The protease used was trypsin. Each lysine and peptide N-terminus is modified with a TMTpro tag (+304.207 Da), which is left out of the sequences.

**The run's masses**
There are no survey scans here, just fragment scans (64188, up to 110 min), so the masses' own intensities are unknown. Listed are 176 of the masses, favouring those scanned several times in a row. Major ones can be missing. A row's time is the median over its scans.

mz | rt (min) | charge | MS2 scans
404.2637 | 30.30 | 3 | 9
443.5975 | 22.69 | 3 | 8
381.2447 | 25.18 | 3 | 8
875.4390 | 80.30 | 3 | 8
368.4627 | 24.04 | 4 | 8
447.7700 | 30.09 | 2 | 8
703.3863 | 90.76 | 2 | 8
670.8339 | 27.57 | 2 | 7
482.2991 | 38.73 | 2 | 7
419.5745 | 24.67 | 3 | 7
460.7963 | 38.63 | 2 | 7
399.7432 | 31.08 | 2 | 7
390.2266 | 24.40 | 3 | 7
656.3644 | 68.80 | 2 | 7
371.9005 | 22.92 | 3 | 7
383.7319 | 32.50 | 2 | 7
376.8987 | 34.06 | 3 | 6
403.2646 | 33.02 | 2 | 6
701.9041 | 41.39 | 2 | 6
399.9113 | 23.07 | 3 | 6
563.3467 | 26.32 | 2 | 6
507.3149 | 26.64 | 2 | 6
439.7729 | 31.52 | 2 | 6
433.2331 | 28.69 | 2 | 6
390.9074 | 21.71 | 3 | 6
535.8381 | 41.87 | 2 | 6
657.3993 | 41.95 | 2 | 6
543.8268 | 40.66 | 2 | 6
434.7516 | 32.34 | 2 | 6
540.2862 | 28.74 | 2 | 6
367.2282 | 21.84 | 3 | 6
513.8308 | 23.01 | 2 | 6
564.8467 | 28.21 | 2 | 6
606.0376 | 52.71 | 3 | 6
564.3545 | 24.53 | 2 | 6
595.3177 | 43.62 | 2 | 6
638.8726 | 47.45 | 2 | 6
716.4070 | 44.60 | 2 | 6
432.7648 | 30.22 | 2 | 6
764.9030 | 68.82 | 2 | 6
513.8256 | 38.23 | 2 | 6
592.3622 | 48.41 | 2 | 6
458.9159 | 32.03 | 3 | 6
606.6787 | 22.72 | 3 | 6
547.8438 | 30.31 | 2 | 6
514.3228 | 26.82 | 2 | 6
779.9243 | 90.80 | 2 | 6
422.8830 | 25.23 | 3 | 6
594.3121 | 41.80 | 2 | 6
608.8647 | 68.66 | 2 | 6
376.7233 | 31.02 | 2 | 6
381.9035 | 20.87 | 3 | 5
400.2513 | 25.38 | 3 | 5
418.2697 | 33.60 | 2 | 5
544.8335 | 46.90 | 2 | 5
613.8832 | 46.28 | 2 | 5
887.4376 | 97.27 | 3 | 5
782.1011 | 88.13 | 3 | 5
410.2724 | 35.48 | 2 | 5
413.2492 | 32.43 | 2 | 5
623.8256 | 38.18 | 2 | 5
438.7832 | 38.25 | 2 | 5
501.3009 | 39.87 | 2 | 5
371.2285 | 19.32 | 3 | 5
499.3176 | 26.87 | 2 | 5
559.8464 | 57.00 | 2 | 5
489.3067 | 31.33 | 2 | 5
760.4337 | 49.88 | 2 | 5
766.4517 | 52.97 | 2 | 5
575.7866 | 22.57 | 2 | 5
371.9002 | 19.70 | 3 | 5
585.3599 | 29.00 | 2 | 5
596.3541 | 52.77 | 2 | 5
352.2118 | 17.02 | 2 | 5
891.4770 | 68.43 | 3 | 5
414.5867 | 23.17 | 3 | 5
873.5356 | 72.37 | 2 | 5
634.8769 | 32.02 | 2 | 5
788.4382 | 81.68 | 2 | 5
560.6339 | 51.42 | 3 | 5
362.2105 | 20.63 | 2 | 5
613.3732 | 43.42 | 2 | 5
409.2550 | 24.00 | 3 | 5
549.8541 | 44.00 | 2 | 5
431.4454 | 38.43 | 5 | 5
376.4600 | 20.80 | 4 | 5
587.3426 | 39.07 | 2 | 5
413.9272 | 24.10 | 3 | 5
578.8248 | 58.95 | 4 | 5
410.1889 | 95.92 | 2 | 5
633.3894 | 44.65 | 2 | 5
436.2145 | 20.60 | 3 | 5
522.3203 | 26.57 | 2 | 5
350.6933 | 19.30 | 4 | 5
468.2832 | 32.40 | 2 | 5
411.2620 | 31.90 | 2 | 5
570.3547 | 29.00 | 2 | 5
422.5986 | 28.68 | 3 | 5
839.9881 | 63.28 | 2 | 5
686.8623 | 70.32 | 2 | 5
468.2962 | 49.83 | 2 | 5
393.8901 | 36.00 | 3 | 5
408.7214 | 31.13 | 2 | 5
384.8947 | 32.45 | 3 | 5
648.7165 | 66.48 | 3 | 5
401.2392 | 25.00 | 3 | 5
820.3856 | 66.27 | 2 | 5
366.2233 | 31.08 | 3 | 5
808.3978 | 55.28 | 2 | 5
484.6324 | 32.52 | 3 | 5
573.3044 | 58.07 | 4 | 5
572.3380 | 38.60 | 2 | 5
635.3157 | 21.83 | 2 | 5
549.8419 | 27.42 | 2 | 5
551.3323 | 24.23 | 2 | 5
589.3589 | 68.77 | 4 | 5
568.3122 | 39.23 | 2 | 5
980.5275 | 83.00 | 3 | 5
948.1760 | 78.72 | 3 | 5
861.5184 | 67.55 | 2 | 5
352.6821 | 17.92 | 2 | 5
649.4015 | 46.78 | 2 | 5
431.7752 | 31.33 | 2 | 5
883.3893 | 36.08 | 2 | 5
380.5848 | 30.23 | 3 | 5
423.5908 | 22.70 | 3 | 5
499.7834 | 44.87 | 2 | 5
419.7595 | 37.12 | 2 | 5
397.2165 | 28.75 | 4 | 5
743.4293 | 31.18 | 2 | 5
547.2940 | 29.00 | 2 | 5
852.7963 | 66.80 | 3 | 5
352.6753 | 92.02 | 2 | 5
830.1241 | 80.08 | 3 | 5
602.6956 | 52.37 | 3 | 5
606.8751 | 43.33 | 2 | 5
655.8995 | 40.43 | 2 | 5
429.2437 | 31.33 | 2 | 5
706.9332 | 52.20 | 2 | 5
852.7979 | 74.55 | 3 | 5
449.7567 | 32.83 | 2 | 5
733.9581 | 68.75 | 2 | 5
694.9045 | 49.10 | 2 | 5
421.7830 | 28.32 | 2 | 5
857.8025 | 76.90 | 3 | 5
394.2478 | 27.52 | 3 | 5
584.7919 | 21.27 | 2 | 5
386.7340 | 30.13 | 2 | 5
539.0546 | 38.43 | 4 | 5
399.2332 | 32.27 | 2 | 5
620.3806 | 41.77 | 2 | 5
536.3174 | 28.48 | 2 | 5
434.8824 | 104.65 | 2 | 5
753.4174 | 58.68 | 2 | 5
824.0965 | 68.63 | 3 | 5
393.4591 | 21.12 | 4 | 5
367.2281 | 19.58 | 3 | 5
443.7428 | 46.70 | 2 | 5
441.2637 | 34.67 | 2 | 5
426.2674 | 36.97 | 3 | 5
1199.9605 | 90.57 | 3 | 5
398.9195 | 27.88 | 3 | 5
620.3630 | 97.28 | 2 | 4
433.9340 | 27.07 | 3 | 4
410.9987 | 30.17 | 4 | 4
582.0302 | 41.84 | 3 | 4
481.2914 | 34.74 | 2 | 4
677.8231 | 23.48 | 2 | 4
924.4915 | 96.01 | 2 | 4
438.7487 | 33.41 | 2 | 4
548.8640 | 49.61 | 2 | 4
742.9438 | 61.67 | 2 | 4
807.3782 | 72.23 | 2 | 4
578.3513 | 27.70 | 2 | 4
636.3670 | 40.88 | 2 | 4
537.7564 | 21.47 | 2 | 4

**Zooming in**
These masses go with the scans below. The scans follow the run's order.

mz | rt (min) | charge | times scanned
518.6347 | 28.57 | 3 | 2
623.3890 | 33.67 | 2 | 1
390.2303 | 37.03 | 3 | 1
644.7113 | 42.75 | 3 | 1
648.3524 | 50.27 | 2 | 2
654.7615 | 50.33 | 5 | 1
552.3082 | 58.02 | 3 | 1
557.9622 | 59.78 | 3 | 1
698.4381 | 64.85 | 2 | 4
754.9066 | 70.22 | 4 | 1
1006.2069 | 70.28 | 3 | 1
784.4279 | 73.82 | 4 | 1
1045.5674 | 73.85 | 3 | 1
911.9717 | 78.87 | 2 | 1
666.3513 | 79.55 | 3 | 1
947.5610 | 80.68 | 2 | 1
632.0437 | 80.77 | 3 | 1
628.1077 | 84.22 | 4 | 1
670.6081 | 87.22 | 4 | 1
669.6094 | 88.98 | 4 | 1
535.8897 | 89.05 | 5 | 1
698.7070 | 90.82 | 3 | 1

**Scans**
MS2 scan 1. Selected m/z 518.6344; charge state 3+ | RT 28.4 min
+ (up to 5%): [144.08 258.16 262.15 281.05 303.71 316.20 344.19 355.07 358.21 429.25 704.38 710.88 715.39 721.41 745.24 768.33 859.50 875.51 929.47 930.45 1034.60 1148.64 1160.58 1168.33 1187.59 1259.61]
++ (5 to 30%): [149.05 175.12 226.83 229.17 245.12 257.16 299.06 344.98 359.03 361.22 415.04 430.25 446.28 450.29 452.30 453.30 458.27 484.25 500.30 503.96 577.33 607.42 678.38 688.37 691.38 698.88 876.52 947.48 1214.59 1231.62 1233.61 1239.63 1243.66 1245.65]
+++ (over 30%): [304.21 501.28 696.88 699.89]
Proposed peptide: TNGTPGDKR, 99%
Ions assigned:
304.21 y2^2
175.12 y1
947.48 b7
678.38 b4
607.42 y2
876.52 y5
430.25 y5-NH3^2
577.33 b3
859.50 y5-NH3
1148.64 y8
1034.60 y7
930.45 b7-NH3
929.47 b7-H2O

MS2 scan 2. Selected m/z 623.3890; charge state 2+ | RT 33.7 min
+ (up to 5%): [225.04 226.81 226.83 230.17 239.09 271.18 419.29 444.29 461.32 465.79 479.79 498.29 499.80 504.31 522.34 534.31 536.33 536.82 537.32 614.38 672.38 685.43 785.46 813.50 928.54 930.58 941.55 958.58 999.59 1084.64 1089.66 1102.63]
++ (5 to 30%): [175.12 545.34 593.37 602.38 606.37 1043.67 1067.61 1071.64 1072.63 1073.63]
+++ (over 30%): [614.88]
Proposed peptide: RLQQQLR, 75%
Ions assigned:
614.88 precursor-NH3^2
175.12 y1
1071.64 b6
1043.67 a6
479.79 b5^2
785.46 y6
614.38 precursor-H2O^2
461.32 b1
536.33 b6^2
958.58 b5
685.43 b3-NH3
813.50 b4-NH3
930.58 a5
941.55 b5-NH3
672.38 y5
271.18 y2-NH3

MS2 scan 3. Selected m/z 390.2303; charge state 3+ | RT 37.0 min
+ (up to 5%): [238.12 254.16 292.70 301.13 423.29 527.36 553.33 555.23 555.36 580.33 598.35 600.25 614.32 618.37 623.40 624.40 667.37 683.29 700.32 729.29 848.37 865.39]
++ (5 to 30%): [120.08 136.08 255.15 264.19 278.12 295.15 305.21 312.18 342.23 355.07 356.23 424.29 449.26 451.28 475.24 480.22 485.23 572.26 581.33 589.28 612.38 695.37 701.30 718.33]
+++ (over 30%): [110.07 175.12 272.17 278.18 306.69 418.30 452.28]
Proposed peptide: LHGVADPR, 98%
Ions assigned:
272.17 y2
306.69 b3^2
418.30 b1
278.18 b2^2
175.12 y1
110.07 imm(H)
305.21 cleaved tag
612.38 b3
255.15 y2-NH3
449.26 b6^2
356.23 b4^2
555.36 b2
254.16 y2-H2O
614.32 y6
527.36 a2

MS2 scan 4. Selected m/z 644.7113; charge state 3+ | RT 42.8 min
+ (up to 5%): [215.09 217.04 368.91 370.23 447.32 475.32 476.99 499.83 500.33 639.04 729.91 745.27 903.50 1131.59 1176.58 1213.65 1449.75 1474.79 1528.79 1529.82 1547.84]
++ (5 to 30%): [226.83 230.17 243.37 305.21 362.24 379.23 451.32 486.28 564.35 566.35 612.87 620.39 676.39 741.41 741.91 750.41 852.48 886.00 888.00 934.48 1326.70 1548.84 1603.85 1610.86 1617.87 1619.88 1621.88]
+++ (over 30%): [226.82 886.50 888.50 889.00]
Proposed peptide: GLSNEEKDK, 90%
Ions assigned:
451.32 y1
305.21 cleaved tag
741.91 b8^2 M+1
676.39 b4
741.41 b8^2
362.24 b1
564.35 y4^2
566.35 y2
934.48 b6
500.33 y3^2 M+1
639.04 precursor-NH3^3
499.83 y3^2
475.32 b2
447.32 a2

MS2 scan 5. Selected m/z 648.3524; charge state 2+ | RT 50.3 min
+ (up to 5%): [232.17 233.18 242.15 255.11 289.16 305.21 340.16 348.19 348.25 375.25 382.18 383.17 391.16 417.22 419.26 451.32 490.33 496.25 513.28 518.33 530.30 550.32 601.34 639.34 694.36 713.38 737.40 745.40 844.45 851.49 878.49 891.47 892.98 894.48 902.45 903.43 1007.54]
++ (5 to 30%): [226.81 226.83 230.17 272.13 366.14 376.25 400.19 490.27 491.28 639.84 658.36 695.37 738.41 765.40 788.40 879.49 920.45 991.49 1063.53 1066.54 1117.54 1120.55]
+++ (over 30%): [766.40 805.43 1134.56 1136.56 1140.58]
Proposed peptide: ADFGAIQNR, 99%
Ions assigned:
805.43 y7
766.40 b5
491.28 b2
695.37 b4
920.45 y8
879.49 b6
658.36 y6
272.13 y2-NH3
400.19 y3-NH3
788.40 y7-NH3
376.25 b1
738.41 a5
639.84 precursor-NH3^2
417.22 y3
639.34 precursor-H2O^2
530.30 y4
1007.54 b7
289.16 y2
903.43 y8-NH3
391.16 int(DFGA)
601.34 y5
305.21 cleaved tag
513.28 y4-NH3
242.15 int(IQ)
348.25 a1
851.49 a6
902.45 y8-H2O

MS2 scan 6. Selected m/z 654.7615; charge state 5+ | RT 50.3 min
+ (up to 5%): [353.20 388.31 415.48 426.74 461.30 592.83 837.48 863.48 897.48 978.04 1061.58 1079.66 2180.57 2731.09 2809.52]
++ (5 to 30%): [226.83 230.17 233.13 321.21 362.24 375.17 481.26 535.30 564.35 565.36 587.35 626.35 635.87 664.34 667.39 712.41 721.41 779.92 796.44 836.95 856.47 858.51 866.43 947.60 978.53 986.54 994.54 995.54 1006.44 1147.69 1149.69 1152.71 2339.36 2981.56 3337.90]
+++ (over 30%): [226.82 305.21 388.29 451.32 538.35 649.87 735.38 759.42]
Proposed peptide: ETEAMKPYNGKNPTEESK, 99%
Ions assigned:
649.87 b6^2
759.42 b12^3
735.38 b4
451.32 y1
538.35 y2
305.21 cleaved tag
796.44 y4
667.39 y3
664.34 b3
721.41 b11^3
978.53 int(PYNGKN)
779.92 b8^2
535.30 b2
986.54 y12^2
866.43 b5
856.47 y10^2
564.35 int(MK)
994.54 y6
836.95 b9^2
375.17 int(PYN)
897.48 y5

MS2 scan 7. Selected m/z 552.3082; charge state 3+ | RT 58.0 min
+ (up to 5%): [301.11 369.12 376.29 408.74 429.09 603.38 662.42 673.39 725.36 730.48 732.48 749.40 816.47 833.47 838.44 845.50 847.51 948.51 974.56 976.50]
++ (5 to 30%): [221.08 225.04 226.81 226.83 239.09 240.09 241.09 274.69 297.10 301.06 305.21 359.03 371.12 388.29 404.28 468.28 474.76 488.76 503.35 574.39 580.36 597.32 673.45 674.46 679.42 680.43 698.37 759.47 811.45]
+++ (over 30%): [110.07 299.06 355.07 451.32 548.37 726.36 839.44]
Proposed peptide: YEEIHMPK, 99%
Ions assigned:
548.37 y2
839.44 b4
726.36 b3
110.07 imm(H)
451.32 y1
488.76 b5^2
679.42 y3
305.21 cleaved tag
597.32 b2
811.45 a4
274.69 y2^2
468.28 b1
698.37 a3
976.50 b5
408.74 y4^2
816.47 y4
948.51 a5

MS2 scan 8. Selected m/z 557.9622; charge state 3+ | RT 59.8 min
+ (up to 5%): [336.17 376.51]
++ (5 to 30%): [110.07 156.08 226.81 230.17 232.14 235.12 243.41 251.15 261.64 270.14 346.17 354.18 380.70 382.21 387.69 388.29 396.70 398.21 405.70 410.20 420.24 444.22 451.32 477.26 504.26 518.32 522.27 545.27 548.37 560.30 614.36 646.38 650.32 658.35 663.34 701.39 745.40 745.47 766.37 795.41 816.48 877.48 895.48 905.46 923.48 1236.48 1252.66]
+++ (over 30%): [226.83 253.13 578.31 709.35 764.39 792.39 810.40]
Proposed peptide: DGTMTLVGAPATPH, 99%
Ions assigned:
792.39 b5-H2O
253.13 y2
810.40 b5
578.31 b3
709.35 b4
110.07 imm(H)
235.12 y2-H2O
522.27 y5
156.08 y1
650.32 y7
560.30 b3-H2O
923.48 b6
261.64 y5^2
270.14 int(PAT)
354.18 y3
504.26 y5-H2O
477.26 b2
420.24 b1
905.46 b6-H2O
895.48 a6
336.17 y3-H2O

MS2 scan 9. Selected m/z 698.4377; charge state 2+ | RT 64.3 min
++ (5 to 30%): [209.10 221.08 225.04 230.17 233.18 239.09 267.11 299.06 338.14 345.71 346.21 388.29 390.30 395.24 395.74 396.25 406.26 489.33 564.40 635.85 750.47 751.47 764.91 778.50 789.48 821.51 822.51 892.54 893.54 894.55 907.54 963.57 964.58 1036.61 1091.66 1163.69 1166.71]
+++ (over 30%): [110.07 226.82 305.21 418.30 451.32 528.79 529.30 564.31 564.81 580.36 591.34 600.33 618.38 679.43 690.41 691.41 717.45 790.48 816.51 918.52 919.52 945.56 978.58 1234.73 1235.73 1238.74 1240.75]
Proposed peptide: LAEVVEK, 98%
Ions assigned:
451.32 y1
618.38 b3
679.43 y3
717.45 b4
418.30 b1
580.36 y2
978.58 y6
816.51 b5
945.56 b6
305.21 cleaved tag
489.33 b2
778.50 y4
390.30 a1
907.54 y5
Further peaks fit a co-eluting peptide: TANVVEHAAAAADLK [z=3] - y2 564.40, b3 591.34, b4 690.41, y4 750.47, b5 789.48, y6 892.54, b6 918.52

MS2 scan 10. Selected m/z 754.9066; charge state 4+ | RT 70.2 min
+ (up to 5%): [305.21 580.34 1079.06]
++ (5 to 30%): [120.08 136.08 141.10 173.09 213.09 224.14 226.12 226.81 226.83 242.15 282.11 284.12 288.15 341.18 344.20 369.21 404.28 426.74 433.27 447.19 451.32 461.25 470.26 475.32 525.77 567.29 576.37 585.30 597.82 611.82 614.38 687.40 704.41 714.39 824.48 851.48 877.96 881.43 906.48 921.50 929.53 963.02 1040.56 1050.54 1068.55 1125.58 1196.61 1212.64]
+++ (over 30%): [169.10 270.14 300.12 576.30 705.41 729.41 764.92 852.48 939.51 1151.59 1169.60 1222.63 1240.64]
Proposed peptide: QFEGDNKTPEGLYSIDYK, 99%
Ions assigned:
764.92 b8^2
729.41 y3
451.32 y1
614.38 y2
120.08 imm(F)
714.39 b7^2
906.48 b11^2
136.08 imm(Y)
433.27 b1
963.02 b12^2
824.48 y4-H2O
881.43 b5
929.53 y5
877.96 b10^2
1079.06 b14-H2O^2
305.21 cleaved tag
580.34 b2

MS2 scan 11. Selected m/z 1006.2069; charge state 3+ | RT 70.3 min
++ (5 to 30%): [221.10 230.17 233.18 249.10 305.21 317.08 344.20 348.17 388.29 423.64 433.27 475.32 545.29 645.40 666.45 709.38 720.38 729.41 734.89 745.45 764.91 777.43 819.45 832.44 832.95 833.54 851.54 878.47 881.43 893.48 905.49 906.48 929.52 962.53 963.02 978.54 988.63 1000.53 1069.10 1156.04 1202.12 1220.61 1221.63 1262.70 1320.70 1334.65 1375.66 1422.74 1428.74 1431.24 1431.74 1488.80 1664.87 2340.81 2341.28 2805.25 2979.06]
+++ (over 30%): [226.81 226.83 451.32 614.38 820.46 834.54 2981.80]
Same neutral mass as scan 10, in a different charge state and at about the same time. Shared peaks include scan 10's b5, b8^2, b11^2, b12^2, y1, y2, y3 and y5.
Proposed peptide: QFEGDNKTPEGLYSIDYK, 99%
Ions assigned:
451.32 y1
614.38 y2
764.91 b8^2
305.21 cleaved tag
729.41 y3
1488.80 y10
433.27 b1
929.52 y5
881.43 b5
963.02 b12^2
906.48 b11^2
745.45 int(NKTP)
1202.12 b16^2
1000.53 precursor-NH3^3
709.38 b3
1262.70 y8

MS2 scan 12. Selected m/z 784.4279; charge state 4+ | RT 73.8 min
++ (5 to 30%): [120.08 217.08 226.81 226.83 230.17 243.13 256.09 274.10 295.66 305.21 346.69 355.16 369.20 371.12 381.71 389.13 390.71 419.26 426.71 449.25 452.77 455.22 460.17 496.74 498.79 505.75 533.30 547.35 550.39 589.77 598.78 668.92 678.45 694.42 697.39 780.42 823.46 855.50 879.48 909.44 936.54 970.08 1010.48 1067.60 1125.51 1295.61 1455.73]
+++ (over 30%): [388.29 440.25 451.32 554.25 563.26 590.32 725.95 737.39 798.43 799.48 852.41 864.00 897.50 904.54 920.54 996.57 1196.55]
Proposed peptide: NNGFDGTDAVLEFNKPEQVK, 99%
Ions assigned:
904.54 y5
737.39 b4
451.32 y1
590.32 b3
852.41 b5
864.00 y9^2
1196.55 b9
920.54 y10^2
799.48 y8^2
725.95 y7^2
668.92 y6^2
389.13 int(DGTD)
305.21 cleaved tag
1125.51 b8
550.39 y2
256.09 int(DGT-H2O)
823.46 int(EFNK)
1295.61 b10
694.42 int(FNK)
533.30 b2
547.35 int(NK)
274.10 int(DGT)
678.45 y3
909.44 b6
120.08 imm(F)
452.77 y5^2
419.26 b1
970.08 y11^2
355.16 int(PEQ)
243.13 int(LE)
217.08 int(TD)
1010.48 b7
855.50 y9-NH3^2

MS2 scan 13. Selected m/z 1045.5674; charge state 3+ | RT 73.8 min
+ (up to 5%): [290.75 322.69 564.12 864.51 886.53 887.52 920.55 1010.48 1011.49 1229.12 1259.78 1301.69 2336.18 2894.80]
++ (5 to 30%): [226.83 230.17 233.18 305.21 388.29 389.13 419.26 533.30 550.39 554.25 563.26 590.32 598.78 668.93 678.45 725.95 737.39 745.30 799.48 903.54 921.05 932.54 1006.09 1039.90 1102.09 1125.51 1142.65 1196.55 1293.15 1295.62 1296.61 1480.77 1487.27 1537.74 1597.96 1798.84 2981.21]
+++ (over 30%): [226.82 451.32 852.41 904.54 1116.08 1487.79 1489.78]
Same neutral mass as scan 12, in a different charge state and at about the same time. Recurring here: scan 12's y1, y2, y3, y5, y6^2, y7^2, y8^2 and y10^2.
Proposed peptide: NNGFDGTDAVLEFNKPEQVK, 99%
Ions assigned:
904.54 y5
852.41 b5
451.32 y1
1116.08 b15^2
1125.51 b8
305.21 cleaved tag
1196.55 b9
1039.90 precursor-NH3^3
550.39 y2
1295.62 b10
419.26 b1
678.45 y3
668.93 y6^2
737.39 b4
799.48 y8^2
533.30 b2
921.05 y10^2 M+1
590.32 b3
1537.74 b12
725.95 y7^2
1597.96 y8
1798.84 b14
1293.15 b18^2
389.13 int(DGTD)
886.53 y5-H2O
920.55 y10^2
887.52 y5-NH3
1011.49 b7 M+1
1229.12 b17^2
1301.69 y18^2
1010.48 b7

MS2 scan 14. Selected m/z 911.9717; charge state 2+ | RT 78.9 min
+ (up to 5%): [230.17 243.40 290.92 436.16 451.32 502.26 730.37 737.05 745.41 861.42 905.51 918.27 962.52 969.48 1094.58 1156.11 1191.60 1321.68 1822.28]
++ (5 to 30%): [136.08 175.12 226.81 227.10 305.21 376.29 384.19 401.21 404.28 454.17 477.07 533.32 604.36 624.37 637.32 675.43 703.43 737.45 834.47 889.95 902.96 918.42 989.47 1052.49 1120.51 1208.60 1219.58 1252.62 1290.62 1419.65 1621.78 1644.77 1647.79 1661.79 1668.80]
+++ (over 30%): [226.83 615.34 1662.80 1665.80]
Proposed peptide: VEAVMAGMDITPER, 99%
Ions assigned:
615.34 y5
404.28 b1
1419.65 y13
703.43 b4
1120.51 y10
604.36 b3
1208.60 b9
1290.62 y12
1219.58 y11
384.19 y3-NH3
989.47 y9
834.47 b5
533.32 b2
376.29 a1
175.12 y1
305.21 cleaved tag
401.21 y3
918.42 y8
675.43 a4
902.96 precursor-H2O^2
962.52 b7
905.51 b6
730.37 y6
502.26 y4
861.42 y7
1321.68 b10

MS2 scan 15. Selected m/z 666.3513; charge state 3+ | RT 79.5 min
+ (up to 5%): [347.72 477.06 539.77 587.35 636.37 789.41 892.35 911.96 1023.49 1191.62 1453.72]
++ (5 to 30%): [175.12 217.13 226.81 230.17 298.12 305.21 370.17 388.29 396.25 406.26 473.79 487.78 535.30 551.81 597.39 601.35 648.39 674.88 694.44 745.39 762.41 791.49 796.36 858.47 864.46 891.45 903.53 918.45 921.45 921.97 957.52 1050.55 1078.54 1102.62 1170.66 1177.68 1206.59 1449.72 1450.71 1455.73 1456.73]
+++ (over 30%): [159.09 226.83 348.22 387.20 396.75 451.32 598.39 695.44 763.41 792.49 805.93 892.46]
Proposed peptide: DREGIVQVFFDPDR, 99%
Ions assigned:
387.20 y3
805.93 b11^2
175.12 y1
551.81 b7^2
601.35 b8^2
370.17 y3-NH3
487.78 b6^2
305.21 cleaved tag
674.88 b9^2
762.41 b4
796.36 y6
957.52 b6-NH3
1102.62 b7
858.47 b5-NH3
911.96 b13^2
789.41 y13^2
1023.49 y8
Further peaks fit a co-eluting peptide: TEIDEWQPPFK [z=3] - y1 451.32, b2 535.30, y2 598.39, b3 648.39, y3 695.44, b4 763.41, y4 792.49, b5 892.46, b6 1078.54, b7 1206.59

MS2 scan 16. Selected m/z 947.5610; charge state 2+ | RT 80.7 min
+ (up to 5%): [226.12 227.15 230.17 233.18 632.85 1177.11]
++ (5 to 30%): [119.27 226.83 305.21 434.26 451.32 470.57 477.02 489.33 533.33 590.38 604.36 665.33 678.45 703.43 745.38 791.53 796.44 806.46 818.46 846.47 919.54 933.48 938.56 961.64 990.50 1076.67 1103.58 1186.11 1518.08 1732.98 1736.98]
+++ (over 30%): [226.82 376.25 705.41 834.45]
Proposed peptide: EVAVDDGILGGLK, 99%
Ions assigned:
451.32 y1
791.53 y5
678.45 y4
933.48 b6
961.64 y7
434.26 b1
604.36 b3
533.33 b2
990.50 b7
1103.58 b8
703.43 b4
305.21 cleaved tag
938.56 precursor-H2O^2
818.46 b5
1076.67 y8

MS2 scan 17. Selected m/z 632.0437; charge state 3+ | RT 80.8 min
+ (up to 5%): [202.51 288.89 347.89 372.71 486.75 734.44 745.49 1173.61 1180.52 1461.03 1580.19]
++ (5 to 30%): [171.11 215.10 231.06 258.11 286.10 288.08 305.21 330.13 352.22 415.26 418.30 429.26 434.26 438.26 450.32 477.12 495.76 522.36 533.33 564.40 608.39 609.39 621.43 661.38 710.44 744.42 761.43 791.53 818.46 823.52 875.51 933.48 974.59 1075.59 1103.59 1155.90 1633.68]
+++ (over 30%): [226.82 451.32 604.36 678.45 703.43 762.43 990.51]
Same neutral mass as scan 16, at another charge and at about the same time. Recurring here: that scan's b4, b5, b6, b7, b8, y1, y4 and y5.
Proposed peptide: EVAVDDGILGGLK, 99%
Ions assigned:
990.51 b7
451.32 y1
678.45 y4
604.36 b3
703.43 b4
621.43 y3
791.53 y5
1103.59 b8
533.33 b2
933.48 b6
564.40 y2
288.08 int(DDG)
818.46 b5
434.26 b1
305.21 cleaved tag
1075.59 a8
171.11 int(VA)
215.10 int(VD)
231.06 int(DD)
330.13 int(VDD)
Further peaks fit a co-eluting peptide: IADGTIVTSDVADAAITSAK [z=4] - y2 522.36, y3 609.39, b4 661.38, y4 710.44, b5 762.43, y5 823.52, b6 875.51, b7 974.59

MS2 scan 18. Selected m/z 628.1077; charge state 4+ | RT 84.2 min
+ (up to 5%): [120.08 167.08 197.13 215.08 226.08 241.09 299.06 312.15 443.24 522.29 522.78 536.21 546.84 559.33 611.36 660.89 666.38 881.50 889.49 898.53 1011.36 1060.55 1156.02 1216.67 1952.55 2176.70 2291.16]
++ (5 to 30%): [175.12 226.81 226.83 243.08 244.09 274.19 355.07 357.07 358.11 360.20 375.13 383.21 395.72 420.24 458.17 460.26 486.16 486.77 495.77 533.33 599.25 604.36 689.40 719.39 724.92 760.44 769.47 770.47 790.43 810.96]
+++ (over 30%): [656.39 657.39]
Proposed peptide: DIADAVTAAGVEVAKSEVR, 99%
Ions assigned:
719.39 b4
790.43 b5
724.92 y11^2
810.96 y13^2
689.40 y10^2
175.12 y1
760.44 y12^2
533.33 b2
274.19 y2
420.24 b1
604.36 b3
611.36 y8^2
889.49 b6
660.89 y9^2
546.84 y7^2

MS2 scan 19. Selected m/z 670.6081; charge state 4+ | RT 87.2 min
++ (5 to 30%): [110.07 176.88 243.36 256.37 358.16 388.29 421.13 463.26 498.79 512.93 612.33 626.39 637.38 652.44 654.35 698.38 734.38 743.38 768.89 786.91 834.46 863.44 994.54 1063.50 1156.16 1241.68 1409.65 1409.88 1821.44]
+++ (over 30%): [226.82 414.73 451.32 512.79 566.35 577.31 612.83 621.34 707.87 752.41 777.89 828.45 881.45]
Proposed peptide: ALHSDPVEAW(+3.99)ASIIEDADK, 90%
Ions assigned:
577.31 b8^2
612.83 b9^2
777.89 b12-H2O^2
414.73 b5^2
707.87 b10^2
566.35 y2
451.32 y1
828.45 b5
752.41 y4
512.79 b7^2
881.45 y5
637.38 y3
743.38 b11^2
463.26 b6^2
786.91 b12^2
994.54 y6
863.44 y5-H2O
626.39 b3
110.07 imm(H)
734.38 b11-H2O^2
358.16 int(IED)

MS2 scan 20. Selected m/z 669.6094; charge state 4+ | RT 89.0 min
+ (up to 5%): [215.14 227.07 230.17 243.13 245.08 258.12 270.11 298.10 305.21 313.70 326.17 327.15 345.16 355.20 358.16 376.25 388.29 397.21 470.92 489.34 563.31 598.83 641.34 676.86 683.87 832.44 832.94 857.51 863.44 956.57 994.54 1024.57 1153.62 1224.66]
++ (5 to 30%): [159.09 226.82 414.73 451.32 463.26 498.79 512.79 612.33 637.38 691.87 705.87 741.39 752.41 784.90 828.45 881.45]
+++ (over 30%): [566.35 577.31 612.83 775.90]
Compared with scan 19, the neutral mass is about 3.99 Da lighter. Recurring here: scan 19's b8^2, b9^2, y1, y2, y3, y4, y5 and y6. Moved by the same mass, divided by the ion's charge: scan 19's b10^2 to 705.87, b11^2 to 741.39, b12^2 to 784.90.
Proposed peptide: ALHSDPVEAWASIIEDADK, 99%
Ions assigned:
612.83 b9^2
577.31 b8^2
775.90 b12-H2O^2
566.35 y2
451.32 y1
414.73 b5^2
741.39 b11^2
705.87 b10^2
828.45 b5
752.41 y4
512.79 b7^2
637.38 y3
881.45 y5
159.09 imm(W)
463.26 b6^2
784.90 b12^2
397.21 int(PVEA)
358.16 int(IED)
327.15 int(WAS-H2O)
243.13 int(IE)
994.54 y6
489.34 b2
863.44 y5-H2O
832.94 b13-H2O^2 M+1
305.21 cleaved tag
1224.66 b9
215.14 int(IE-CO)
1024.57 b7
376.25 b1
313.70 b3^2
245.08 int(ED)
326.17 int(PVE)
832.44 b13-H2O^2
1153.62 b8
258.12 int(AW)
345.16 int(WAS)
227.07 int(ED-H2O)

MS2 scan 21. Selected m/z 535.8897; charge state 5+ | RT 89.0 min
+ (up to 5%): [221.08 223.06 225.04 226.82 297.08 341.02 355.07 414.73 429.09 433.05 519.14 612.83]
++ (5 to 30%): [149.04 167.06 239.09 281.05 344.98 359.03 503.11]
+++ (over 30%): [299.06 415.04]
Proposed peptide: ALHSDPVEAWASIIEDADK, 60%
Ions assigned:
612.83 b9^2
414.73 b5^2

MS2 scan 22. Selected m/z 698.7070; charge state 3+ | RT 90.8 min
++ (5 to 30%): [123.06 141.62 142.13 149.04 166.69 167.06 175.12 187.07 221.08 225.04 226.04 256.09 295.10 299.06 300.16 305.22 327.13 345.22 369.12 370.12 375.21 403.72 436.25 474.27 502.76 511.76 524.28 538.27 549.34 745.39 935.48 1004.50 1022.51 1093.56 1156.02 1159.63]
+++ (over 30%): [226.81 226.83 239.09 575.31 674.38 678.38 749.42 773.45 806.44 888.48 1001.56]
Proposed peptide: MLEAGESALDVVTEAVR, 99%
Ions assigned:
678.38 b3
888.48 y8
674.38 y6
806.44 b5
749.42 b4
575.31 y5
1001.56 y9
773.45 y7
935.48 b6
436.25 b1
549.34 b2
345.22 y3
1004.50 b7-H2O
187.07 int(GE)
1159.63 y11
175.12 y1
1093.56 b8
474.27 y4
1022.51 b7
305.22 cleaved tag
300.16 int(ALD)

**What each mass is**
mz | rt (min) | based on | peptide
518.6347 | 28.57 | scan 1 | TNGTPGDKR
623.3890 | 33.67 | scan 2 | RLQQQLR (uncertain)
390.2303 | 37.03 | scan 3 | LHGVADPR
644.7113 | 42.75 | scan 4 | GLSNEEKDK
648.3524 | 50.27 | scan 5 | ADFGAIQNR
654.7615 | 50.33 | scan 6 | ETEAMKPYNGKNPTEESK
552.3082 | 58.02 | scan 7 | YEEIHMPK
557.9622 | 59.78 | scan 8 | DGTMTLVGAPATPH
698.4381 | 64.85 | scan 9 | LAEVVEK
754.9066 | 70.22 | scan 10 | QFEGDNKTPEGLYSIDYK
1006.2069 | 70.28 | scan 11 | QFEGDNKTPEGLYSIDYK
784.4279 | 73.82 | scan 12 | NNGFDGTDAVLEFNKPEQVK
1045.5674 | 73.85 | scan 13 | NNGFDGTDAVLEFNKPEQVK
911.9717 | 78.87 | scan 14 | VEAVMAGMDITPER
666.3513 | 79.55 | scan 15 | DREGIVQVFFDPDR
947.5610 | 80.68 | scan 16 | EVAVDDGILGGLK
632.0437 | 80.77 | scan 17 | EVAVDDGILGGLK
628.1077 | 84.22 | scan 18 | DIADAVTAAGVEVAKSEVR
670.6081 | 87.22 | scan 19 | ALHSDPVEAW(+3.99)ASIIEDADK
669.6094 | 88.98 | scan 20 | ALHSDPVEAWASIIEDADK
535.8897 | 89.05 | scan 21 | ALHSDPVEAWASIIEDADK (uncertain)
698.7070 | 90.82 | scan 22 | MLEAGESALDVVTEAVR